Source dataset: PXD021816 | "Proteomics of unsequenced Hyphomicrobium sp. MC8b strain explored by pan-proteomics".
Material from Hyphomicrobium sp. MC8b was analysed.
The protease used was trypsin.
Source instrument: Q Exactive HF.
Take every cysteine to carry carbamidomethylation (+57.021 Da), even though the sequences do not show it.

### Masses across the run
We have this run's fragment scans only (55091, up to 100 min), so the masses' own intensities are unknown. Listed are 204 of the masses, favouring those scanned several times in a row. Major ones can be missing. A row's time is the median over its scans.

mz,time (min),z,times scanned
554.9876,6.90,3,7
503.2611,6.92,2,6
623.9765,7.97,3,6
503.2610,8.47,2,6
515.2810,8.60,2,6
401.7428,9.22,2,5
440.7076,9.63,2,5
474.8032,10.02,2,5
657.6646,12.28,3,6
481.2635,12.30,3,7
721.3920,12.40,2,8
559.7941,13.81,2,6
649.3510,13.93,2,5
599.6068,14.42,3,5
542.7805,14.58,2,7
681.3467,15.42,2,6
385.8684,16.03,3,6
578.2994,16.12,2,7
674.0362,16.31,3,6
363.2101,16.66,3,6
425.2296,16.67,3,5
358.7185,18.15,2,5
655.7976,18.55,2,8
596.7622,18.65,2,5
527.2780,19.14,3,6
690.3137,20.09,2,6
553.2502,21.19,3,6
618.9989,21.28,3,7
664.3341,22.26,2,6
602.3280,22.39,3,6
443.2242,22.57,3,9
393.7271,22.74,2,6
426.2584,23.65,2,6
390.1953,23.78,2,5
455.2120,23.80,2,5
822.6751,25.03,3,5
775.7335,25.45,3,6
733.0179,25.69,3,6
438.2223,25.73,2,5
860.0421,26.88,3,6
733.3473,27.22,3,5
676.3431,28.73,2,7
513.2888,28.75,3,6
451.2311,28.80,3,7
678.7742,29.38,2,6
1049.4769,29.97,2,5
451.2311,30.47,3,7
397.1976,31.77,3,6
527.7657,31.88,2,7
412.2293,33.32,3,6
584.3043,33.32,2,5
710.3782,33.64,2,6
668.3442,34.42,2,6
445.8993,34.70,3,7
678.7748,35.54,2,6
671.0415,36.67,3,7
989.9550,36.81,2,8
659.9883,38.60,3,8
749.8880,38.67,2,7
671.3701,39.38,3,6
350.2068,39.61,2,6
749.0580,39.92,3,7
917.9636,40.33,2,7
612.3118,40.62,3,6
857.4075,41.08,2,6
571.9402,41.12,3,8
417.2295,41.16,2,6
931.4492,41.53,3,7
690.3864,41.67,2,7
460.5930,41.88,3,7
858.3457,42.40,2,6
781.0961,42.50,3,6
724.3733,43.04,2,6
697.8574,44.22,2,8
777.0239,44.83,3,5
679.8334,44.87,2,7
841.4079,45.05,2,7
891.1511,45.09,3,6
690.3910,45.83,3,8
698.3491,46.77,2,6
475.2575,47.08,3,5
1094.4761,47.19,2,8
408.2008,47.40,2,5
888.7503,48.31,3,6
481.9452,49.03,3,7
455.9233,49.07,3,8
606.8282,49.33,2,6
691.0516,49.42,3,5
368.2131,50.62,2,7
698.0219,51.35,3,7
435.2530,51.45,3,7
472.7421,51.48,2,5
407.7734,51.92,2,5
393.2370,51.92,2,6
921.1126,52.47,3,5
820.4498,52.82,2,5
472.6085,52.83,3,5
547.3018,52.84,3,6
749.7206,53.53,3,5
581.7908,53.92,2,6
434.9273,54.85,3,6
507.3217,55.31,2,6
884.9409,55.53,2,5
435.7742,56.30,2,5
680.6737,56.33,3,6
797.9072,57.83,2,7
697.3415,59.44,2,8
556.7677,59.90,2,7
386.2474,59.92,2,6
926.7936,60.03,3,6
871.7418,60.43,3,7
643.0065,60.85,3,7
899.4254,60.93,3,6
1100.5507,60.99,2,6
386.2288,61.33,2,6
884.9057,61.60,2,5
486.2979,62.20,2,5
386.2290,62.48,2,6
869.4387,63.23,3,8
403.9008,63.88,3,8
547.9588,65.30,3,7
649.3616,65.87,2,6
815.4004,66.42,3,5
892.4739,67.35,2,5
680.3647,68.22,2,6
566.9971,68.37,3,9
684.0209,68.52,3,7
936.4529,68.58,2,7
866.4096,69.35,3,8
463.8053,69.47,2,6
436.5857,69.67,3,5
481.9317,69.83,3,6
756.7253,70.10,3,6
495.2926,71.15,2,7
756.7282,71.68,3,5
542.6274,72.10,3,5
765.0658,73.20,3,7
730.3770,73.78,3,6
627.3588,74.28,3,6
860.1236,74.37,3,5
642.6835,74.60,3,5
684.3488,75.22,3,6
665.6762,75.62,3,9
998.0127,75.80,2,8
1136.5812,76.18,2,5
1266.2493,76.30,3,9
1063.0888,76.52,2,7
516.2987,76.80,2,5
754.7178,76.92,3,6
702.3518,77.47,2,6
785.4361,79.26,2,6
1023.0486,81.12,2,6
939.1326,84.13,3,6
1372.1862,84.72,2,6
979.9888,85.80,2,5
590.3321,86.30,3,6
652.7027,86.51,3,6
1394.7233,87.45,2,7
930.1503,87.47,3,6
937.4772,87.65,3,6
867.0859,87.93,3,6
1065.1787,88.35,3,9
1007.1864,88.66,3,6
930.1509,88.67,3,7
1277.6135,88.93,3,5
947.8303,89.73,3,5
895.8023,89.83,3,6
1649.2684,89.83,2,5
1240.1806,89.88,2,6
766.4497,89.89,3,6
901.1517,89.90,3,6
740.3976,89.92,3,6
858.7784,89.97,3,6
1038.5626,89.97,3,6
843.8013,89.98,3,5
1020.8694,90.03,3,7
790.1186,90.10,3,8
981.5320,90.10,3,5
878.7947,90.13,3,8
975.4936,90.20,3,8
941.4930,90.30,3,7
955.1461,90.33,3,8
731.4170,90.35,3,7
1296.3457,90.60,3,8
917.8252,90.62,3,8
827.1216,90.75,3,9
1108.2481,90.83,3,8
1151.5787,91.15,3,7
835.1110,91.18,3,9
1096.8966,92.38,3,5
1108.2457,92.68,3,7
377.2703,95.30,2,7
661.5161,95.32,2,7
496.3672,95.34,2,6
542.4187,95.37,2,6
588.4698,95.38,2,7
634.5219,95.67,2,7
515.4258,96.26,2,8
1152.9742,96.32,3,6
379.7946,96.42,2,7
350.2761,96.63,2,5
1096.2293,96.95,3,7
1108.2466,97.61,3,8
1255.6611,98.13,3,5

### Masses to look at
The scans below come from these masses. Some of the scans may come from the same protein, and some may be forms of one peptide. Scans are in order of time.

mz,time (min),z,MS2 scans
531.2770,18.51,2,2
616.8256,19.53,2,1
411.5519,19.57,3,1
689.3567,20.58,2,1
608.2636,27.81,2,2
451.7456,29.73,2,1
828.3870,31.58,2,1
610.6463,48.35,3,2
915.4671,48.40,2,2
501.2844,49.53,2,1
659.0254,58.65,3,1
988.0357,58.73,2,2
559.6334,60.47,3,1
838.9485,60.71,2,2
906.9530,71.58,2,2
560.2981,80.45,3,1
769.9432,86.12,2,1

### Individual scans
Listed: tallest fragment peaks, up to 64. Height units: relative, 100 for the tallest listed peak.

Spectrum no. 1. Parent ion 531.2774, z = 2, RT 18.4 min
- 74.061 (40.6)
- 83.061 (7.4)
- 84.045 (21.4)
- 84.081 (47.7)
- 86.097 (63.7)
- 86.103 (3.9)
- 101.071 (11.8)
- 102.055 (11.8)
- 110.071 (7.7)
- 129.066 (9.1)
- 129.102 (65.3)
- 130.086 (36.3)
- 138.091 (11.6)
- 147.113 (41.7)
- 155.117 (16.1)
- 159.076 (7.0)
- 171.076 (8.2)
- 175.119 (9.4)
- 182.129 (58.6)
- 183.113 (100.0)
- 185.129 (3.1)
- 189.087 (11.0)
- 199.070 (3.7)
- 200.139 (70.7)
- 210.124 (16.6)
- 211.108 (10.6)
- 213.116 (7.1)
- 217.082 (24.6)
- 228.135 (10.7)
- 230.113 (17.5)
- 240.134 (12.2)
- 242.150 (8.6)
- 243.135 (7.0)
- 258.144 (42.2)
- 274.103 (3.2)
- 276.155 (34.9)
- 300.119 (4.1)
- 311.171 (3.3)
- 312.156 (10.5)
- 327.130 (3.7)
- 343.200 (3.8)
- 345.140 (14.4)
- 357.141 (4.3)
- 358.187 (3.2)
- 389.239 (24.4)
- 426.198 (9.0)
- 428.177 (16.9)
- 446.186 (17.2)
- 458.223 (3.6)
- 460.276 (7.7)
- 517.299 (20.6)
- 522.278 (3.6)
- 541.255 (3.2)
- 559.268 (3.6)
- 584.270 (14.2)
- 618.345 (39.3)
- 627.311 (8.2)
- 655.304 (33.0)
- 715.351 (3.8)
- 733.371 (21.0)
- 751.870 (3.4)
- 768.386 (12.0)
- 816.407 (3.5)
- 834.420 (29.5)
Assignment: QVTDTGAIEK (99%)
Protein: Aspartyl/glutamyl-tRNA(Asn/Gln) amidotransferase subunit B (gatB, A0A1I7N123, Hyphomicrobium facile)
Ion assignments:
147.113	y1+
276.155	y2+
389.239	y3+
460.276	y4+
517.299	y5+
618.345	y6+
733.371	y7+
834.420	y8+
228.135	b2+
129.102	y1-H2O+
130.086	y1-NH3+
258.144	y2-H2O+
358.187	y7-H2O++
816.407	y8-H2O+
210.124	b2-H2O+
211.108	b2-NH3+
311.171	b3-H2O+
312.156	b3-NH3+
426.198	b4-H2O+
584.270	b6-H2O+
655.304	b7-H2O+
768.386	b8-H2O+
101.071	a1+
200.139	a2+
129.066	GA internal
159.076	TG internal
185.129	AI internal
189.087	TD-CO internal
199.070	TD-H2O internal
217.082	TD internal
230.113	TGA internal
242.150	GAI internal
243.135	IE internal
274.103	DTG internal
343.200	TGAI internal
345.140	DTGA internal
74.061	immonium T
84.045	immonium E-H2O
84.081	immonium K-NH3
86.097	immonium L/I
102.055	immonium E

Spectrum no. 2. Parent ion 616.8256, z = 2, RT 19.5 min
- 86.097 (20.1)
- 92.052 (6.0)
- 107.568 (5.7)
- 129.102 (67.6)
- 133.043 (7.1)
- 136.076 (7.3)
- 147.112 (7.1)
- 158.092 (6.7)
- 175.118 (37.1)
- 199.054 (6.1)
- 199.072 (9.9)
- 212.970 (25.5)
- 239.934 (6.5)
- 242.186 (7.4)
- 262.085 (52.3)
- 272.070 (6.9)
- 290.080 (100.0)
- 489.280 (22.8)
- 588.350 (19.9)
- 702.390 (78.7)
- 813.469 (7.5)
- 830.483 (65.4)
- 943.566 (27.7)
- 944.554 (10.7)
Assignment: CEIKNVNSIR (99%)
Protein: Aspartyl/glutamyl-tRNA(Asn/Gln) amidotransferase subunit B (gatB, A0A1I7N123, Hyphomicrobium facile)
Ion assignments:
175.118	y1+
489.280	y4+
588.350	y5+
702.390	y6+
830.483	y7+
943.566	y8+
290.080	b2+
158.092	y1-NH3+
272.070	b2-H2O+
133.043	a1+
262.085	a2+
242.186	IK internal
86.097	immonium L/I

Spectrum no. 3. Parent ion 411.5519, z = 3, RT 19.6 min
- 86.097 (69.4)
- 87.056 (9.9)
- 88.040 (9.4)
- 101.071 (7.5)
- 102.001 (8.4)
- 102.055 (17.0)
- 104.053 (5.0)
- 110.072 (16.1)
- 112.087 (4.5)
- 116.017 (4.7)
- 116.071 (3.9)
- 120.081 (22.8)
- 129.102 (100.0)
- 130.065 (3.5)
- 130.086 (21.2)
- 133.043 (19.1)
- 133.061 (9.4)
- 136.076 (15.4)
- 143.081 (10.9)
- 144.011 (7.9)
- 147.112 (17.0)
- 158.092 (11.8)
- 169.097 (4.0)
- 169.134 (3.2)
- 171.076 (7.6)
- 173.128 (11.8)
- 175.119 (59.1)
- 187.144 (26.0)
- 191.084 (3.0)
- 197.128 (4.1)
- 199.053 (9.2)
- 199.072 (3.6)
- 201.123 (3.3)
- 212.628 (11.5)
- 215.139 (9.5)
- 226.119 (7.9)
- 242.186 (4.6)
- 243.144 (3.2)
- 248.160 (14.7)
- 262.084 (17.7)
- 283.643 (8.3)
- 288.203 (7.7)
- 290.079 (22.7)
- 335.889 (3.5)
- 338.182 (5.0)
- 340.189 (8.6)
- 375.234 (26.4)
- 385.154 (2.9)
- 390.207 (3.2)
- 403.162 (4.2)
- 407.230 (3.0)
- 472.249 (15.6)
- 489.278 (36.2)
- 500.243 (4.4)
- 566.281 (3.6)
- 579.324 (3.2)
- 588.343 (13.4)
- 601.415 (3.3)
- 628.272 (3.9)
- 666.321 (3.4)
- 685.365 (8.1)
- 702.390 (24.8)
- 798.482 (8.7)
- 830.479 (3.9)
The same neutral mass as scan 2, at another charge and at about the same time. Shared peaks include that scan's b2+, y1+, y4+, y5+, y6+ and y7+.
Assignment: CEIKNVNSIR (99%)
Protein: Aspartyl/glutamyl-tRNA(Asn/Gln) amidotransferase subunit B (gatB, A0A1I7N123, Hyphomicrobium facile)
Ion assignments:
175.119	y1+
288.203	y2+
375.234	y3+
489.278	y4+
588.343	y5+
702.390	y6+
830.479	y7+
290.079	b2+
403.162	b3+
158.092	y1-NH3+
472.249	y4-NH3+
685.365	y6-NH3+
407.230	y7-NH3++
385.154	b3-H2O+
628.272	b5-NH3+
133.043	a1+
262.084	a2+
173.128	SI-CO internal
201.123	SI internal
242.186	IK internal
243.144	KN internal
86.097	immonium L/I
87.056	immonium N
102.055	immonium E
112.087	immonium R-NH3

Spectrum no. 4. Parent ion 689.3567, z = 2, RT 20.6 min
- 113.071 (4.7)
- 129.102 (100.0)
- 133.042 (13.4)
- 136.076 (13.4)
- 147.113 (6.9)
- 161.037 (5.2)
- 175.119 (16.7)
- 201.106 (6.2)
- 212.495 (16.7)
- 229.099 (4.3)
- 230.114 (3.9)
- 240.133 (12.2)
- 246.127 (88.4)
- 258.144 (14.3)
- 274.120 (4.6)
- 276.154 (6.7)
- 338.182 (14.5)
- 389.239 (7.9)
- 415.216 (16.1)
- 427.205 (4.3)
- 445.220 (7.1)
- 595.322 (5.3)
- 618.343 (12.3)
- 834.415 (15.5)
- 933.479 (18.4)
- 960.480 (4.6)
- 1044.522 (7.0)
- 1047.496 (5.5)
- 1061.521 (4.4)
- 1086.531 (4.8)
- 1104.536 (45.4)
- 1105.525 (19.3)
Compared with scan 1, the neutral mass is about 316.16 Da heavier. Shared peaks include scan 1's y1+, y2+, y3+, y6+ and y8+.
Assignment: GMKQVTDTGAIEK (99%)
Protein: Aspartyl/glutamyl-tRNA(Asn/Gln) amidotransferase subunit B (gatB, A0A1I7N123, Hyphomicrobium facile)
Ion assignments:
147.113	y1+
276.154	y2+
389.239	y3+
618.343	y6+
834.415	y8+
933.479	y9+
595.322	y11++
445.220	b4+
129.102	y1-H2O+
258.144	y2-H2O+
1044.522	y10-NH3+
427.205	b4-H2O+
230.114	TGA internal

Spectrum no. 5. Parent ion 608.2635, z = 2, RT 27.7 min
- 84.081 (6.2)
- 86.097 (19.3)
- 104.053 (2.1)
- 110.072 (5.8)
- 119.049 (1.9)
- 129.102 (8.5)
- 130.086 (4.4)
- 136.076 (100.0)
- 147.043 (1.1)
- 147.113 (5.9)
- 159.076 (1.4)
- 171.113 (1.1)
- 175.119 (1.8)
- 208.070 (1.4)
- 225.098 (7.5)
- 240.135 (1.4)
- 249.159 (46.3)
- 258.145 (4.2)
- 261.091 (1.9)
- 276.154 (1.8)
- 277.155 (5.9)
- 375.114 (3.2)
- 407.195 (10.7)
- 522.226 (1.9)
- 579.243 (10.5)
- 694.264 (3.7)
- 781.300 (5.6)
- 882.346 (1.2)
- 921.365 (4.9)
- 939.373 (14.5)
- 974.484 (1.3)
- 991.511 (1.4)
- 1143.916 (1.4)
Assignment: unidentified

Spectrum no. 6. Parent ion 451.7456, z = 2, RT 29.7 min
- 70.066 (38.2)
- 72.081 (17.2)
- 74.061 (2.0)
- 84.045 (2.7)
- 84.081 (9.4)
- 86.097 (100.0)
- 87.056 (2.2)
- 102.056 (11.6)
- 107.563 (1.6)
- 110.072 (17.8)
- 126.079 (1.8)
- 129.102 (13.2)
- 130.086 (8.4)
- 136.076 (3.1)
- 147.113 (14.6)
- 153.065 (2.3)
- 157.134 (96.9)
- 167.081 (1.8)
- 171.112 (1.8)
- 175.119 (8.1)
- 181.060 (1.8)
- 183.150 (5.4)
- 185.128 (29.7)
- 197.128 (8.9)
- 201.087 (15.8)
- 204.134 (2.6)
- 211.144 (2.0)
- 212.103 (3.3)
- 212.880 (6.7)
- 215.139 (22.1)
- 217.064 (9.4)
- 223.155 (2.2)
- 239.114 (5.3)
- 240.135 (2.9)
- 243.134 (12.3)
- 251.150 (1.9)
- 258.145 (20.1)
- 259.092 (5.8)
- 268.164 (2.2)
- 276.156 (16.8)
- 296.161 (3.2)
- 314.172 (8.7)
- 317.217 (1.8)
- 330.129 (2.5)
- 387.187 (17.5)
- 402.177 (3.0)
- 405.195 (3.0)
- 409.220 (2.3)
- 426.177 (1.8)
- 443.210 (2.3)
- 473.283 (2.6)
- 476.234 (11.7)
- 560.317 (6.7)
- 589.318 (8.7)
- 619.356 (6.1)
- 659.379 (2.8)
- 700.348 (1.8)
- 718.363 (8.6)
Assignment: ALELAEEK (99%)
Protein: 30S ribosomal protein S1 (SAMN04488557_0384, A0A1I7MV01, Hyphomicrobium facile)
Ion assignments:
147.113	y1+
276.156	y2+
405.195	y3+
476.234	y4+
589.318	y5+
718.363	y6+
185.128	b2+
314.172	b3+
129.102	y1-H2O+
130.086	y1-NH3+
258.145	y2-H2O+
387.187	y3-H2O+
700.348	y6-H2O+
296.161	b3-H2O+
157.134	a2+
201.087	AE internal
215.139	LE-CO internal
243.134	LE internal
259.092	EE internal
330.129	AEE internal
443.210	ELAE internal
84.045	immonium E-H2O
84.081	immonium K-NH3
86.097	immonium L/I
102.056	immonium E

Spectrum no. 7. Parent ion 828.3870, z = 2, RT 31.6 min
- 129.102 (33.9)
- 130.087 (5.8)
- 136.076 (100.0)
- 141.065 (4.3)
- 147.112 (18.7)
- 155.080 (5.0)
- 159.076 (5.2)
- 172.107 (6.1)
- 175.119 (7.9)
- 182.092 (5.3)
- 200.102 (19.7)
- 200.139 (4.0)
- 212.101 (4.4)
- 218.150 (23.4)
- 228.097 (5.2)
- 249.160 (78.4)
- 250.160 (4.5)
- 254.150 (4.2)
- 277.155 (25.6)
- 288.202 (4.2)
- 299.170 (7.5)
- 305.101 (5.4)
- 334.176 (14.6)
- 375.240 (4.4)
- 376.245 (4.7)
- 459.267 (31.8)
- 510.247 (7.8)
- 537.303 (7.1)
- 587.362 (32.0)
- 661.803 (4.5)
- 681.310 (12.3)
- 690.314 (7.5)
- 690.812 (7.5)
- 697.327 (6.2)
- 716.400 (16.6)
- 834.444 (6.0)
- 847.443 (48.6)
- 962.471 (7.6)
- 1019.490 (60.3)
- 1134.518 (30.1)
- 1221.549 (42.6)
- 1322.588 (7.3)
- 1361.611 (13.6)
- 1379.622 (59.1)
Assignment: unknown

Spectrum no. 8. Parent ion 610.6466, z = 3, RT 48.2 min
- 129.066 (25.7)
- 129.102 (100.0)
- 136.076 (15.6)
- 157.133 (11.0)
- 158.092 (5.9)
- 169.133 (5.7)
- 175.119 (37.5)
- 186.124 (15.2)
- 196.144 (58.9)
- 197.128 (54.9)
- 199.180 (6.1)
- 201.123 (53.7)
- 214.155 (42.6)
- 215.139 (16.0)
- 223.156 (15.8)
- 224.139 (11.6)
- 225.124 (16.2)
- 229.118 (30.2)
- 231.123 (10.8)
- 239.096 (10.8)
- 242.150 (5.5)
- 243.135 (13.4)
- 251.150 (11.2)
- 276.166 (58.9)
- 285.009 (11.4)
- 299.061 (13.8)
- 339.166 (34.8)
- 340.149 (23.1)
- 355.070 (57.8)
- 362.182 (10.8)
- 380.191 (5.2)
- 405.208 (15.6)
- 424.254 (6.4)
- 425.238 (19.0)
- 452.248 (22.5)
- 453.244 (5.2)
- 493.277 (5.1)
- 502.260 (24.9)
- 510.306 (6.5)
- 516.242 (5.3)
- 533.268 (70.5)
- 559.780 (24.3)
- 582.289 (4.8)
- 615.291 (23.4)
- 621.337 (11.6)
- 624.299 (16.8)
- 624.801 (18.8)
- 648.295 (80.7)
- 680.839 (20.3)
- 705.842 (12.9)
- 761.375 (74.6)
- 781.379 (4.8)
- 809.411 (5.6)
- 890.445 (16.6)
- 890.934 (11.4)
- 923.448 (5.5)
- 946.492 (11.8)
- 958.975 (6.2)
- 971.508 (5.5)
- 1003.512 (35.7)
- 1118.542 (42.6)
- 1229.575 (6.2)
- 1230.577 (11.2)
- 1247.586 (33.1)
Assignment: QIDIIEDGGKIDQETR (99%)
Protein: Aspartyl/glutamyl-tRNA(Asn/Gln) amidotransferase subunit B (gatB, A0A1I7N123, Hyphomicrobium facile)
Ion assignments:
175.119	y1+
276.166	y2+
405.208	y3+
533.268	y4+
648.295	y5+
761.375	y6+
946.492	y8+
1003.512	y9+
502.260	y9++
1118.542	y10+
559.780	y10++
1247.586	y11+
624.299	y11++
680.839	y12++
242.150	b2+
158.092	y1-NH3+
516.242	y4-NH3+
1229.575	y11-H2O+
615.291	y11-H2O++
224.139	b2-H2O+
225.124	b2-NH3+
339.166	b3-H2O+
340.149	b3-NH3+
452.248	b4-H2O+
809.411	b7-H2O+
923.448	b9-H2O+
214.155	a2+
186.124	GK internal
201.123	ID-CO internal
215.139	IE-CO internal
229.118	ID internal
243.135	IE internal
624.801	y11++ 13C

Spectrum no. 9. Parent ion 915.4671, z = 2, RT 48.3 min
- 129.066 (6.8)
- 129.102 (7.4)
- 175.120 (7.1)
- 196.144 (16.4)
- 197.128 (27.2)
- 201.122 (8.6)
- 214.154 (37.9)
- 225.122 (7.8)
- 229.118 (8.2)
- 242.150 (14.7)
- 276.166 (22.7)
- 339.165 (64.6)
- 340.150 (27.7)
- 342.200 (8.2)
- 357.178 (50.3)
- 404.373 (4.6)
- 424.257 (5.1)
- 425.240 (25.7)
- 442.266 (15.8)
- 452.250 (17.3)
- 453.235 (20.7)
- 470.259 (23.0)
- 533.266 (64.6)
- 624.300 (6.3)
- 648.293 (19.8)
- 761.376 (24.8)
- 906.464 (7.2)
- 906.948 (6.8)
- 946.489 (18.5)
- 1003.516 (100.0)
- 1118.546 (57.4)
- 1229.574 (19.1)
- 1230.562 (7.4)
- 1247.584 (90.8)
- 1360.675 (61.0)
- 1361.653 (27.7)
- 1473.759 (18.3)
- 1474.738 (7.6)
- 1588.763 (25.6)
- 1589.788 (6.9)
Same neutral mass as scan 8, at another charge and at about the same time. The peaks in common include that scan's y4+, y5+, y6+, y8+, y9+, y10+, y11+ and y11++.
Assignment: QIDIIEDGGKIDQETR (99%)
Protein: Aspartyl/glutamyl-tRNA(Asn/Gln) amidotransferase subunit B (gatB, A0A1I7N123, Hyphomicrobium facile)
Ion assignments:
175.120	y1+
276.166	y2+
533.266	y4+
648.293	y5+
761.376	y6+
946.489	y8+
1003.516	y9+
1118.546	y10+
1247.584	y11+
624.300	y11++
1360.675	y12+
1473.759	y13+
1588.763	y14+
242.150	b2+
357.178	b3+
470.259	b4+
1229.574	y11-H2O+
1230.562	y11-NH3+
225.122	b2-NH3+
339.165	b3-H2O+
340.150	b3-NH3+
452.250	b4-H2O+
453.235	b4-NH3+
214.154	a2+
442.266	a4+
906.464	parent-H2O++
906.948	parent-NH3++
201.122	ID-CO internal
229.118	ID internal
342.200	IDI internal

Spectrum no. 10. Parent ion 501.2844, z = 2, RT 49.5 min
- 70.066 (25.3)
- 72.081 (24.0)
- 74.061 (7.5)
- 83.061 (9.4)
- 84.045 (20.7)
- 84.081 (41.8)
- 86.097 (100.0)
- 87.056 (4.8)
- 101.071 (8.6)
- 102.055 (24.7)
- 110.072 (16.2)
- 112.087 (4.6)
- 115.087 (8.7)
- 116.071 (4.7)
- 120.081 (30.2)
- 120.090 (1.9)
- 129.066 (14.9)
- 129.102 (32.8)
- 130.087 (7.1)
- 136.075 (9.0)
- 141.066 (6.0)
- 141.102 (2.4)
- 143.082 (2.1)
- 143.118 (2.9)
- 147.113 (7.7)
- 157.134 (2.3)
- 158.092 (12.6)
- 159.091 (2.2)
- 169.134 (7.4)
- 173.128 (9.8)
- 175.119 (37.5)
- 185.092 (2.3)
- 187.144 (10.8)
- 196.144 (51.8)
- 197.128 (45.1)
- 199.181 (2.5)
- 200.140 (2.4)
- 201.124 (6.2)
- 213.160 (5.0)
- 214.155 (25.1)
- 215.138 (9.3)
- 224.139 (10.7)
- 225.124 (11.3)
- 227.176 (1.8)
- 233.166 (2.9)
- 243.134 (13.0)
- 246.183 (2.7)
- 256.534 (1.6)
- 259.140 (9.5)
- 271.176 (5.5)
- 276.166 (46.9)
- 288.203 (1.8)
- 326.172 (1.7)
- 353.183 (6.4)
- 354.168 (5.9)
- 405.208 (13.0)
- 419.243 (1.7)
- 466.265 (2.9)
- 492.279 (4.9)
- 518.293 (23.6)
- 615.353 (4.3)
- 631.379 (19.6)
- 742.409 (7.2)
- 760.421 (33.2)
Assignment: QIELLETR (99%)
Protein: histidine kinase (SAMN04488557_0402, A0A1I7MV43, Hyphomicrobium facile)
Ion assignments:
175.119	y1+
276.166	y2+
405.208	y3+
518.293	y4+
631.379	y5+
760.421	y6+
158.092	y1-NH3+
259.140	y2-NH3+
742.409	y6-H2O+
224.139	b2-H2O+
225.124	b2-NH3+
353.183	b3-H2O+
354.168	b3-NH3+
466.265	b4-H2O+
101.071	a1+
214.155	a2+
492.279	parent-H2O++
199.181	LL-CO internal
215.138	IE-CO internal
227.176	LL internal
243.134	IE internal
74.061	immonium T
84.045	immonium E-H2O
86.097	immonium L/I
102.055	immonium E
112.087	immonium R-NH3

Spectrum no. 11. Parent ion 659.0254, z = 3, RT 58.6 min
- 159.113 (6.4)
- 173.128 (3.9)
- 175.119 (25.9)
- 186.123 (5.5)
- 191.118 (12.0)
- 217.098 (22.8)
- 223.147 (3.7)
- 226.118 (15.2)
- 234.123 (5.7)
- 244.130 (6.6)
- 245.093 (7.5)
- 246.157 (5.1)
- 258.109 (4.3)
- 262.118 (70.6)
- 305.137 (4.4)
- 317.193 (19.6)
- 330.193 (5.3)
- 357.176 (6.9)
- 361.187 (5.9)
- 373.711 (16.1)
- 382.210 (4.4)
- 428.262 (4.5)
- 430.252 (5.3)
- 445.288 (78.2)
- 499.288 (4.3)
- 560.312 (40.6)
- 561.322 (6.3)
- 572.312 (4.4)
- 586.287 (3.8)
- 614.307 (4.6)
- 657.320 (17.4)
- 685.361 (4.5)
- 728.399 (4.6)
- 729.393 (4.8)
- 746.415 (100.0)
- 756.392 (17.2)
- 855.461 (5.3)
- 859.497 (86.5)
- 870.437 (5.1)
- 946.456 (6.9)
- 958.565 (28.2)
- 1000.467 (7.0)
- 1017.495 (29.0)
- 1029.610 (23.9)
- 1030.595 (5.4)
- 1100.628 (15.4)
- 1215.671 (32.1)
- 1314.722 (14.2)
Assignment: FNVGDKVDAAVISVDKAAR (99%)
Protein: 30S ribosomal protein S1 (SAMN04488557_0384, A0A1I7MV01, Hyphomicrobium facile)
Ion assignments:
175.119	y1+
246.157	y2+
317.193	y3+
445.288	y4+
223.147	y4++
560.312	y5+
330.193	y6++
746.415	y7+
373.711	y7++
859.497	y8+
430.252	y8++
958.565	y9+
1029.610	y10+
1100.628	y11+
1215.671	y12+
1314.722	y13+
262.118	b2+
361.187	b3+
946.456	b9+
1017.495	b10+
428.262	y4-NH3+
728.399	y7-H2O+
729.393	y7-NH3+
245.093	b2-NH3+
1000.467	b10-NH3+
234.123	a2+
244.130	DK internal
258.109	DAA internal
357.176	VDAA internal

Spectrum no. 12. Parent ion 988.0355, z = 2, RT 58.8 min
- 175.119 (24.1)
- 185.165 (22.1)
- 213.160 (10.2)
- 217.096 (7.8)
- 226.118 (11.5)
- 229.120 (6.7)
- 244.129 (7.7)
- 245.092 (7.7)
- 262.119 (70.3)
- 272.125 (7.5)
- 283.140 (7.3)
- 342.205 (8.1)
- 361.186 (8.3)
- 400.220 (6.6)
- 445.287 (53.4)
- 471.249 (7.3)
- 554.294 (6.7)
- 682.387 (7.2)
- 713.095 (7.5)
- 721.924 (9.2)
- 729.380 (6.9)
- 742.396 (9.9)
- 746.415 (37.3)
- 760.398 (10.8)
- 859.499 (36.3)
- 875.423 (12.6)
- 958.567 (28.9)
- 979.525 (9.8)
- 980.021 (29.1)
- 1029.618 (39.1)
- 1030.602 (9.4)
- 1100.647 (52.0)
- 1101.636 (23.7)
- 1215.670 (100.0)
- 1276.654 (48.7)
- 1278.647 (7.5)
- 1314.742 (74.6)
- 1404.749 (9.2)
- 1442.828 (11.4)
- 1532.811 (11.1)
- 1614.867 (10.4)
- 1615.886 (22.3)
The same neutral mass as scan 11, at another charge and at about the same time. Shared peaks include scan 11's y4+, y7+, y8+, y9+, y10+, y11+, y12+ and y13+.
Assignment: FNVGDKVDAAVISVDKAAR (99%)
Protein: 30S ribosomal protein S1 (SAMN04488557_0384, A0A1I7MV01, Hyphomicrobium facile)
Ion assignments:
175.119	y1+
445.287	y4+
746.415	y7+
859.499	y8+
958.567	y9+
1029.618	y10+
1100.647	y11+
1215.670	y12+
1314.742	y13+
1442.828	y14+
721.924	y14++
1614.867	y16+
262.119	b2+
361.186	b3+
760.398	b7+
875.423	b8+
729.380	y7-NH3+
245.092	b2-NH3+
742.396	b7-H2O+
979.525	parent-NH3++
185.165	VI-CO internal
213.160	VI internal
244.129	DK internal
272.125	VGD internal
400.220	VGDK internal

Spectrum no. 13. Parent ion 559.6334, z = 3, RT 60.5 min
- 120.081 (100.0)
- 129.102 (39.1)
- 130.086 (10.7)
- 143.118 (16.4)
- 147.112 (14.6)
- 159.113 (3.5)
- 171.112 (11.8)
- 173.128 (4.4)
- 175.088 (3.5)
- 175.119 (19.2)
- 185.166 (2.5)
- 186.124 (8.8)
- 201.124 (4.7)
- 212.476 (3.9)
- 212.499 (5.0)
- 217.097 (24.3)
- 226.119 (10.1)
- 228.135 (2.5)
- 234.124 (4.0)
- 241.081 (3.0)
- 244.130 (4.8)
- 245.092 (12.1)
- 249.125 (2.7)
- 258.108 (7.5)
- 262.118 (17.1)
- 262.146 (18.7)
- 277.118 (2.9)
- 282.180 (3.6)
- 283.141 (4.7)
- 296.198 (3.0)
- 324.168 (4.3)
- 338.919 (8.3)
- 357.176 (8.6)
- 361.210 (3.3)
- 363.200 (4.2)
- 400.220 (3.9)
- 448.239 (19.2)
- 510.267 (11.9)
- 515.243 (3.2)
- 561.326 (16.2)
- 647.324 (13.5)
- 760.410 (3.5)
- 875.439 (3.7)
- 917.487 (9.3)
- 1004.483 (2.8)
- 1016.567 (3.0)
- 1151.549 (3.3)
Compared with scan 11, the neutral mass is about 298.18 Da lighter. Shared peaks include that scan's b2+. Shifted by that mass: that scan's y4+ to 147.112 (y1+ here), y7+ to 448.239 (y4+ here), y8+ to 561.326 (y5+ here), y12+ to 917.487 (y9+ here), y13+ to 1016.567 (y10+ here).
Assignment: FNVGDKVDAAVISVDK (99%)
Protein: 30S ribosomal protein S1 (SAMN04488557_0384, A0A1I7MV01, Hyphomicrobium facile)
Ion assignments:
147.112	y1+
361.210	y3+
448.239	y4+
561.326	y5+
917.487	y9+
1016.567	y10+
262.118	b2+
760.410	b7+
875.439	b8+
129.102	y1-H2O+
130.086	y1-NH3+
244.130	y2-H2O+
245.092	b2-NH3+
234.124	a2+
143.118	AV-CO internal
171.112	AV internal
173.128	IS-CO internal
201.124	IS internal
258.108	DAA internal
357.176	VDAA internal
400.220	VGDK internal
120.081	immonium F

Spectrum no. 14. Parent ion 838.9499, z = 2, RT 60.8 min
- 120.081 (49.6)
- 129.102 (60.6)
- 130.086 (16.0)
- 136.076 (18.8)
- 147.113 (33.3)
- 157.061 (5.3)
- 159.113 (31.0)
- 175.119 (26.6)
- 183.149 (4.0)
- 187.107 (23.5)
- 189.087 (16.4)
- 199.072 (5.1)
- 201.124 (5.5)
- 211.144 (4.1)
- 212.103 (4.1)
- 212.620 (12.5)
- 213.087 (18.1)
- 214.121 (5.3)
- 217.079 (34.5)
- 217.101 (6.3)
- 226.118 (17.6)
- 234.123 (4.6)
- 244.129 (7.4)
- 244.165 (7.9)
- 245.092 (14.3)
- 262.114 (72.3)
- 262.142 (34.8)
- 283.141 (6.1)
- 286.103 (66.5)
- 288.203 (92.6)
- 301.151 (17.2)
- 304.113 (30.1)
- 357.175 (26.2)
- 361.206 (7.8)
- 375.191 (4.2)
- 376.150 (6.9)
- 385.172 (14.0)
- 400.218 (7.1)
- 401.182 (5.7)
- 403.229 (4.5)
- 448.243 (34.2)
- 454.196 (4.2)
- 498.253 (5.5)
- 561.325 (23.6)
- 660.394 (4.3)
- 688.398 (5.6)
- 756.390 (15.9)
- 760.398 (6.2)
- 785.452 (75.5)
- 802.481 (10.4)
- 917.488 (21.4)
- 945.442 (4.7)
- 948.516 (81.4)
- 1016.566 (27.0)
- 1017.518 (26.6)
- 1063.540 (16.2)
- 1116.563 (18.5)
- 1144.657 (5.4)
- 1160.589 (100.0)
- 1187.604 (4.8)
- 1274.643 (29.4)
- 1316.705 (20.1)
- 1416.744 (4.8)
The same neutral mass as scan 13, in a different charge state and at about the same time. The peaks in common include scan 13's b2+, b7+, y1+, y3+, y4+, y5+, y9+ and y10+.
Assignment: FNVGDKVDAAVISVDK (99%)
Protein: 30S ribosomal protein S1 (SAMN04488557_0384, A0A1I7MV01, Hyphomicrobium facile)
Ion assignments:
147.113	y1+
262.142	y2+
361.206	y3+
448.243	y4+
561.325	y5+
660.394	y6+
802.481	y8+
917.488	y9+
1016.566	y10+
1144.657	y11+
262.114	b2+
760.398	b7+
1017.518	b10+
1116.563	b11+
1316.705	b13+
129.102	y1-H2O+
130.086	y1-NH3+
244.129	y2-H2O+
785.452	y8-NH3+
245.092	b2-NH3+
401.182	b4-NH3+
234.123	a2+
301.151	GDK internal
357.175	VDAA internal
400.218	VGDK internal
120.081	immonium F

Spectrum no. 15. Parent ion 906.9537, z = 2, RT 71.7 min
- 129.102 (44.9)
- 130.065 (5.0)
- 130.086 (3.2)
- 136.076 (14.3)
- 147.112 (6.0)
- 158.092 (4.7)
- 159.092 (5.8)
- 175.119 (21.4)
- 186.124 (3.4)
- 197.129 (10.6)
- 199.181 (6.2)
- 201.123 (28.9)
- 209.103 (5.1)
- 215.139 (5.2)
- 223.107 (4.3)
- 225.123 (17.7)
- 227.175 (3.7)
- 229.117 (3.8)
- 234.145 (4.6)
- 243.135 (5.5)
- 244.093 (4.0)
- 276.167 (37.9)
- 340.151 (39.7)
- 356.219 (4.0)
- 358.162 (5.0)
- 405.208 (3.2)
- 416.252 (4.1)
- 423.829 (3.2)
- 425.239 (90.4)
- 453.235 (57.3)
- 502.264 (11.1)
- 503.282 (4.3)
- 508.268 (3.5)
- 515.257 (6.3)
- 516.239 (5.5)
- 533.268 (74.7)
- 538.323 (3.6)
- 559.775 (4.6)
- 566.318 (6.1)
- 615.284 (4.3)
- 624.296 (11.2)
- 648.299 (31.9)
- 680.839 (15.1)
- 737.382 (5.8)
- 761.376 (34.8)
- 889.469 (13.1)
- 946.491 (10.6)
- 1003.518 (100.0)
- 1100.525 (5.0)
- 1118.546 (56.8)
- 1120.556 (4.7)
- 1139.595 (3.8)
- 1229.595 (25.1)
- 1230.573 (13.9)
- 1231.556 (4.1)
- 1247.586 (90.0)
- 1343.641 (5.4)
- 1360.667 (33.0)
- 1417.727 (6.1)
Against scan 8, the neutral mass is about 17.03 Da lighter. The peaks in common include scan 8's y8+, y9+, y9++, y10+, y10++, y11+, y11++ and y12++. Moved by the same mass: that scan's b2+ to 225.123.
Assignment: (-17.03)-QIDIIEDGGKIDQETR (99%)
Protein: Aspartyl/glutamyl-tRNA(Asn/Gln) amidotransferase subunit B (gatB, A0A1I7N123, Hyphomicrobium facile)
Ion assignments:
175.119	y1+
276.167	y2+
405.208	y3+
533.268	y4+
648.299	y5+
761.376	y6+
889.469	y7+
946.491	y8+
1003.518	y9+
502.264	y9++
1118.546	y10+
559.775	y10++
1247.586	y11+
624.296	y11++
1360.667	y12+
680.839	y12++
737.382	y13++
225.123	b2+
340.151	b3+
453.235	b4+
566.318	b5+
158.092	y1-NH3+
515.257	y4-H2O+
516.239	y4-NH3+
1100.525	y10-H2O+
1343.641	y12-NH3+
197.129	a2+
425.239	a4+
538.323	a5+
186.124	GK internal
199.181	II-CO internal
201.123	ID-CO internal
215.139	IE-CO internal
227.175	II internal
229.117	ID internal
243.135	IE internal
244.093	DQ internal
356.219	IIE internal
358.162	IED internal

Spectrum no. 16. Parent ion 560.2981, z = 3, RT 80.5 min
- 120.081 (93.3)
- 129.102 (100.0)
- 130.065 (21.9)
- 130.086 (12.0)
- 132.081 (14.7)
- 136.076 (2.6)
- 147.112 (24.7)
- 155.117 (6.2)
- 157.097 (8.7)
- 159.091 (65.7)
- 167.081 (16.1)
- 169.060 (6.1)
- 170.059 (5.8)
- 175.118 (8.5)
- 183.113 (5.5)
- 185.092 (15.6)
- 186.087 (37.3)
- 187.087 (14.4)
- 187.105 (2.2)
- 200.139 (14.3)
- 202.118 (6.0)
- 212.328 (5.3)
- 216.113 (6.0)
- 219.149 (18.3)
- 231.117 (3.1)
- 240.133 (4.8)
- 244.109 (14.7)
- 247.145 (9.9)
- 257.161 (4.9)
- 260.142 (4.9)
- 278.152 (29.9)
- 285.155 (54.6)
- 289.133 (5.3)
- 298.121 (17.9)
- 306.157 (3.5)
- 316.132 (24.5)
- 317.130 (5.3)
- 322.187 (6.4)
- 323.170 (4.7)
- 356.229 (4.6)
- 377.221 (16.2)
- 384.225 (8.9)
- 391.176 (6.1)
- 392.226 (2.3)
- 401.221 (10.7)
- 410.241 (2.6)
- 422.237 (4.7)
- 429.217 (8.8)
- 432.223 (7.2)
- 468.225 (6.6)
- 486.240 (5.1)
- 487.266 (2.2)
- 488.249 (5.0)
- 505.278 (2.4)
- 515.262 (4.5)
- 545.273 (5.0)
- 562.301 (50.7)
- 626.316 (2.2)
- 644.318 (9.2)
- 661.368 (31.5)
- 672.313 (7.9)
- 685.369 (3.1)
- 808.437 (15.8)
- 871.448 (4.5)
Assignment: AKPSMLGWFVGQVMK (99%)
Protein: Aspartyl/glutamyl-tRNA(Asn/Gln) amidotransferase subunit B (gatB, A0A1I7N123, Hyphomicrobium facile)
Ion assignments:
147.112	y1+
278.152	y2+
377.221	y3+
505.278	y4+
562.301	y5+
661.368	y6+
808.437	y7+
200.139	b2+
384.225	b4+
515.262	b5+
685.369	b7+
871.448	b8+
129.102	y1-H2O+
130.086	y1-NH3+
260.142	y2-H2O+
487.266	y4-H2O+
488.249	y4-NH3+
545.273	y5-NH3+
183.113	b2-NH3+
356.229	a4+
157.097	VG internal
167.081	PS-H2O internal
185.092	PS internal
186.087	GQ internal
216.113	GW-CO internal
219.149	FV-CO internal
231.117	VM internal
244.109	GW internal
247.145	FV internal
285.155	VGQ internal
298.121	PSM-H2O internal
316.132	PSM internal
391.176	GWF internal
429.217	PSML internal
432.223	FVGQ internal
486.240	PSMLG internal
672.313	PSMLGW internal
120.081	immonium F
159.091	immonium W

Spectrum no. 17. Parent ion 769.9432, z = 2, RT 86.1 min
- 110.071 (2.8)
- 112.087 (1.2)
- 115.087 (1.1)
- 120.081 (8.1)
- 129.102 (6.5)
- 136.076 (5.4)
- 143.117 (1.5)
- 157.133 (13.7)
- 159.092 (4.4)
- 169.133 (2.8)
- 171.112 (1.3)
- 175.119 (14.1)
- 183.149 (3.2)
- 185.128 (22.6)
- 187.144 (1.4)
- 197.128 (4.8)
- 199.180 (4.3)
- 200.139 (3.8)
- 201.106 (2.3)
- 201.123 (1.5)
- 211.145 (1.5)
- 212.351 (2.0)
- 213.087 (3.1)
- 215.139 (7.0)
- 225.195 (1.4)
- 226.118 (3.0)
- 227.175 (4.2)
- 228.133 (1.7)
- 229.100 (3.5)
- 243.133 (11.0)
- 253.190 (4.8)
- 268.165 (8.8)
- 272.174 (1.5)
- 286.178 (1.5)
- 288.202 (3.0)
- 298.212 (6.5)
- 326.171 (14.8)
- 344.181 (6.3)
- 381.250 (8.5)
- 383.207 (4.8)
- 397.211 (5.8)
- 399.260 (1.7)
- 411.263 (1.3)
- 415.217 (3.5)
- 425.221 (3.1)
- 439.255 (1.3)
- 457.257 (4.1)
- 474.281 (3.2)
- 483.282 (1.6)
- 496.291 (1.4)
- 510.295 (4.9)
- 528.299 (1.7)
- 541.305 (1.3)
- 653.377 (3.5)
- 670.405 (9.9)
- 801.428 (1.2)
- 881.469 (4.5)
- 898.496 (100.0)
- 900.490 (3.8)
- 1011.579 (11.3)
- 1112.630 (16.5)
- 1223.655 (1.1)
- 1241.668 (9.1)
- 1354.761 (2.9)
Assignment: unassigned

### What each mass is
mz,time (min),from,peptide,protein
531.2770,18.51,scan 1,QVTDTGAIEK,gatB
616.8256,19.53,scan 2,CEIKNVNSIR,gatB
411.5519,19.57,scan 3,CEIKNVNSIR,gatB
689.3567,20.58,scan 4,GMKQVTDTGAIEK,gatB
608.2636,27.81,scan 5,no label,-
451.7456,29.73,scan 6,ALELAEEK,30S ribosomal protein S1 (A0A1I7MV01)
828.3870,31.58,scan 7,no label,-
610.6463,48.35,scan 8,QIDIIEDGGKIDQETR,gatB
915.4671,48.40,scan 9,QIDIIEDGGKIDQETR,gatB
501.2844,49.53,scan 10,QIELLETR,histidine kinase (A0A1I7MV43)
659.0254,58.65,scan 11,FNVGDKVDAAVISVDKAAR,30S ribosomal protein S1 (A0A1I7MV01)
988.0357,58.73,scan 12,FNVGDKVDAAVISVDKAAR,30S ribosomal protein S1 (A0A1I7MV01)
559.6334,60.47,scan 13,FNVGDKVDAAVISVDK,30S ribosomal protein S1 (A0A1I7MV01)
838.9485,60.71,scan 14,FNVGDKVDAAVISVDK,30S ribosomal protein S1 (A0A1I7MV01)
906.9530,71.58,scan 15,(-17.03)-QIDIIEDGGKIDQETR,gatB
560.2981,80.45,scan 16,AKPSMLGWFVGQVMK,gatB
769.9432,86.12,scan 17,no label,-

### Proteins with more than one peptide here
- Scans 1, 2, 3, 4, 8, 9, 15 and 16: 5 peptides of Aspartyl/glutamyl-tRNA(Asn/Gln) amidotransferase subunit B (gatB, A0A1I7N123, Hyphomicrobium facile). These scans cover residues 230-239, 252-267, 428-440 and 458-472 of its 493 residues.
- Scans 6, 11, 12, 13 and 14: 3 peptides of 30S ribosomal protein S1 (SAMN04488557_0384, A0A1I7MV01, Hyphomicrobium facile). These scans cover residues 507-525 and 533-540 of its 573 residues.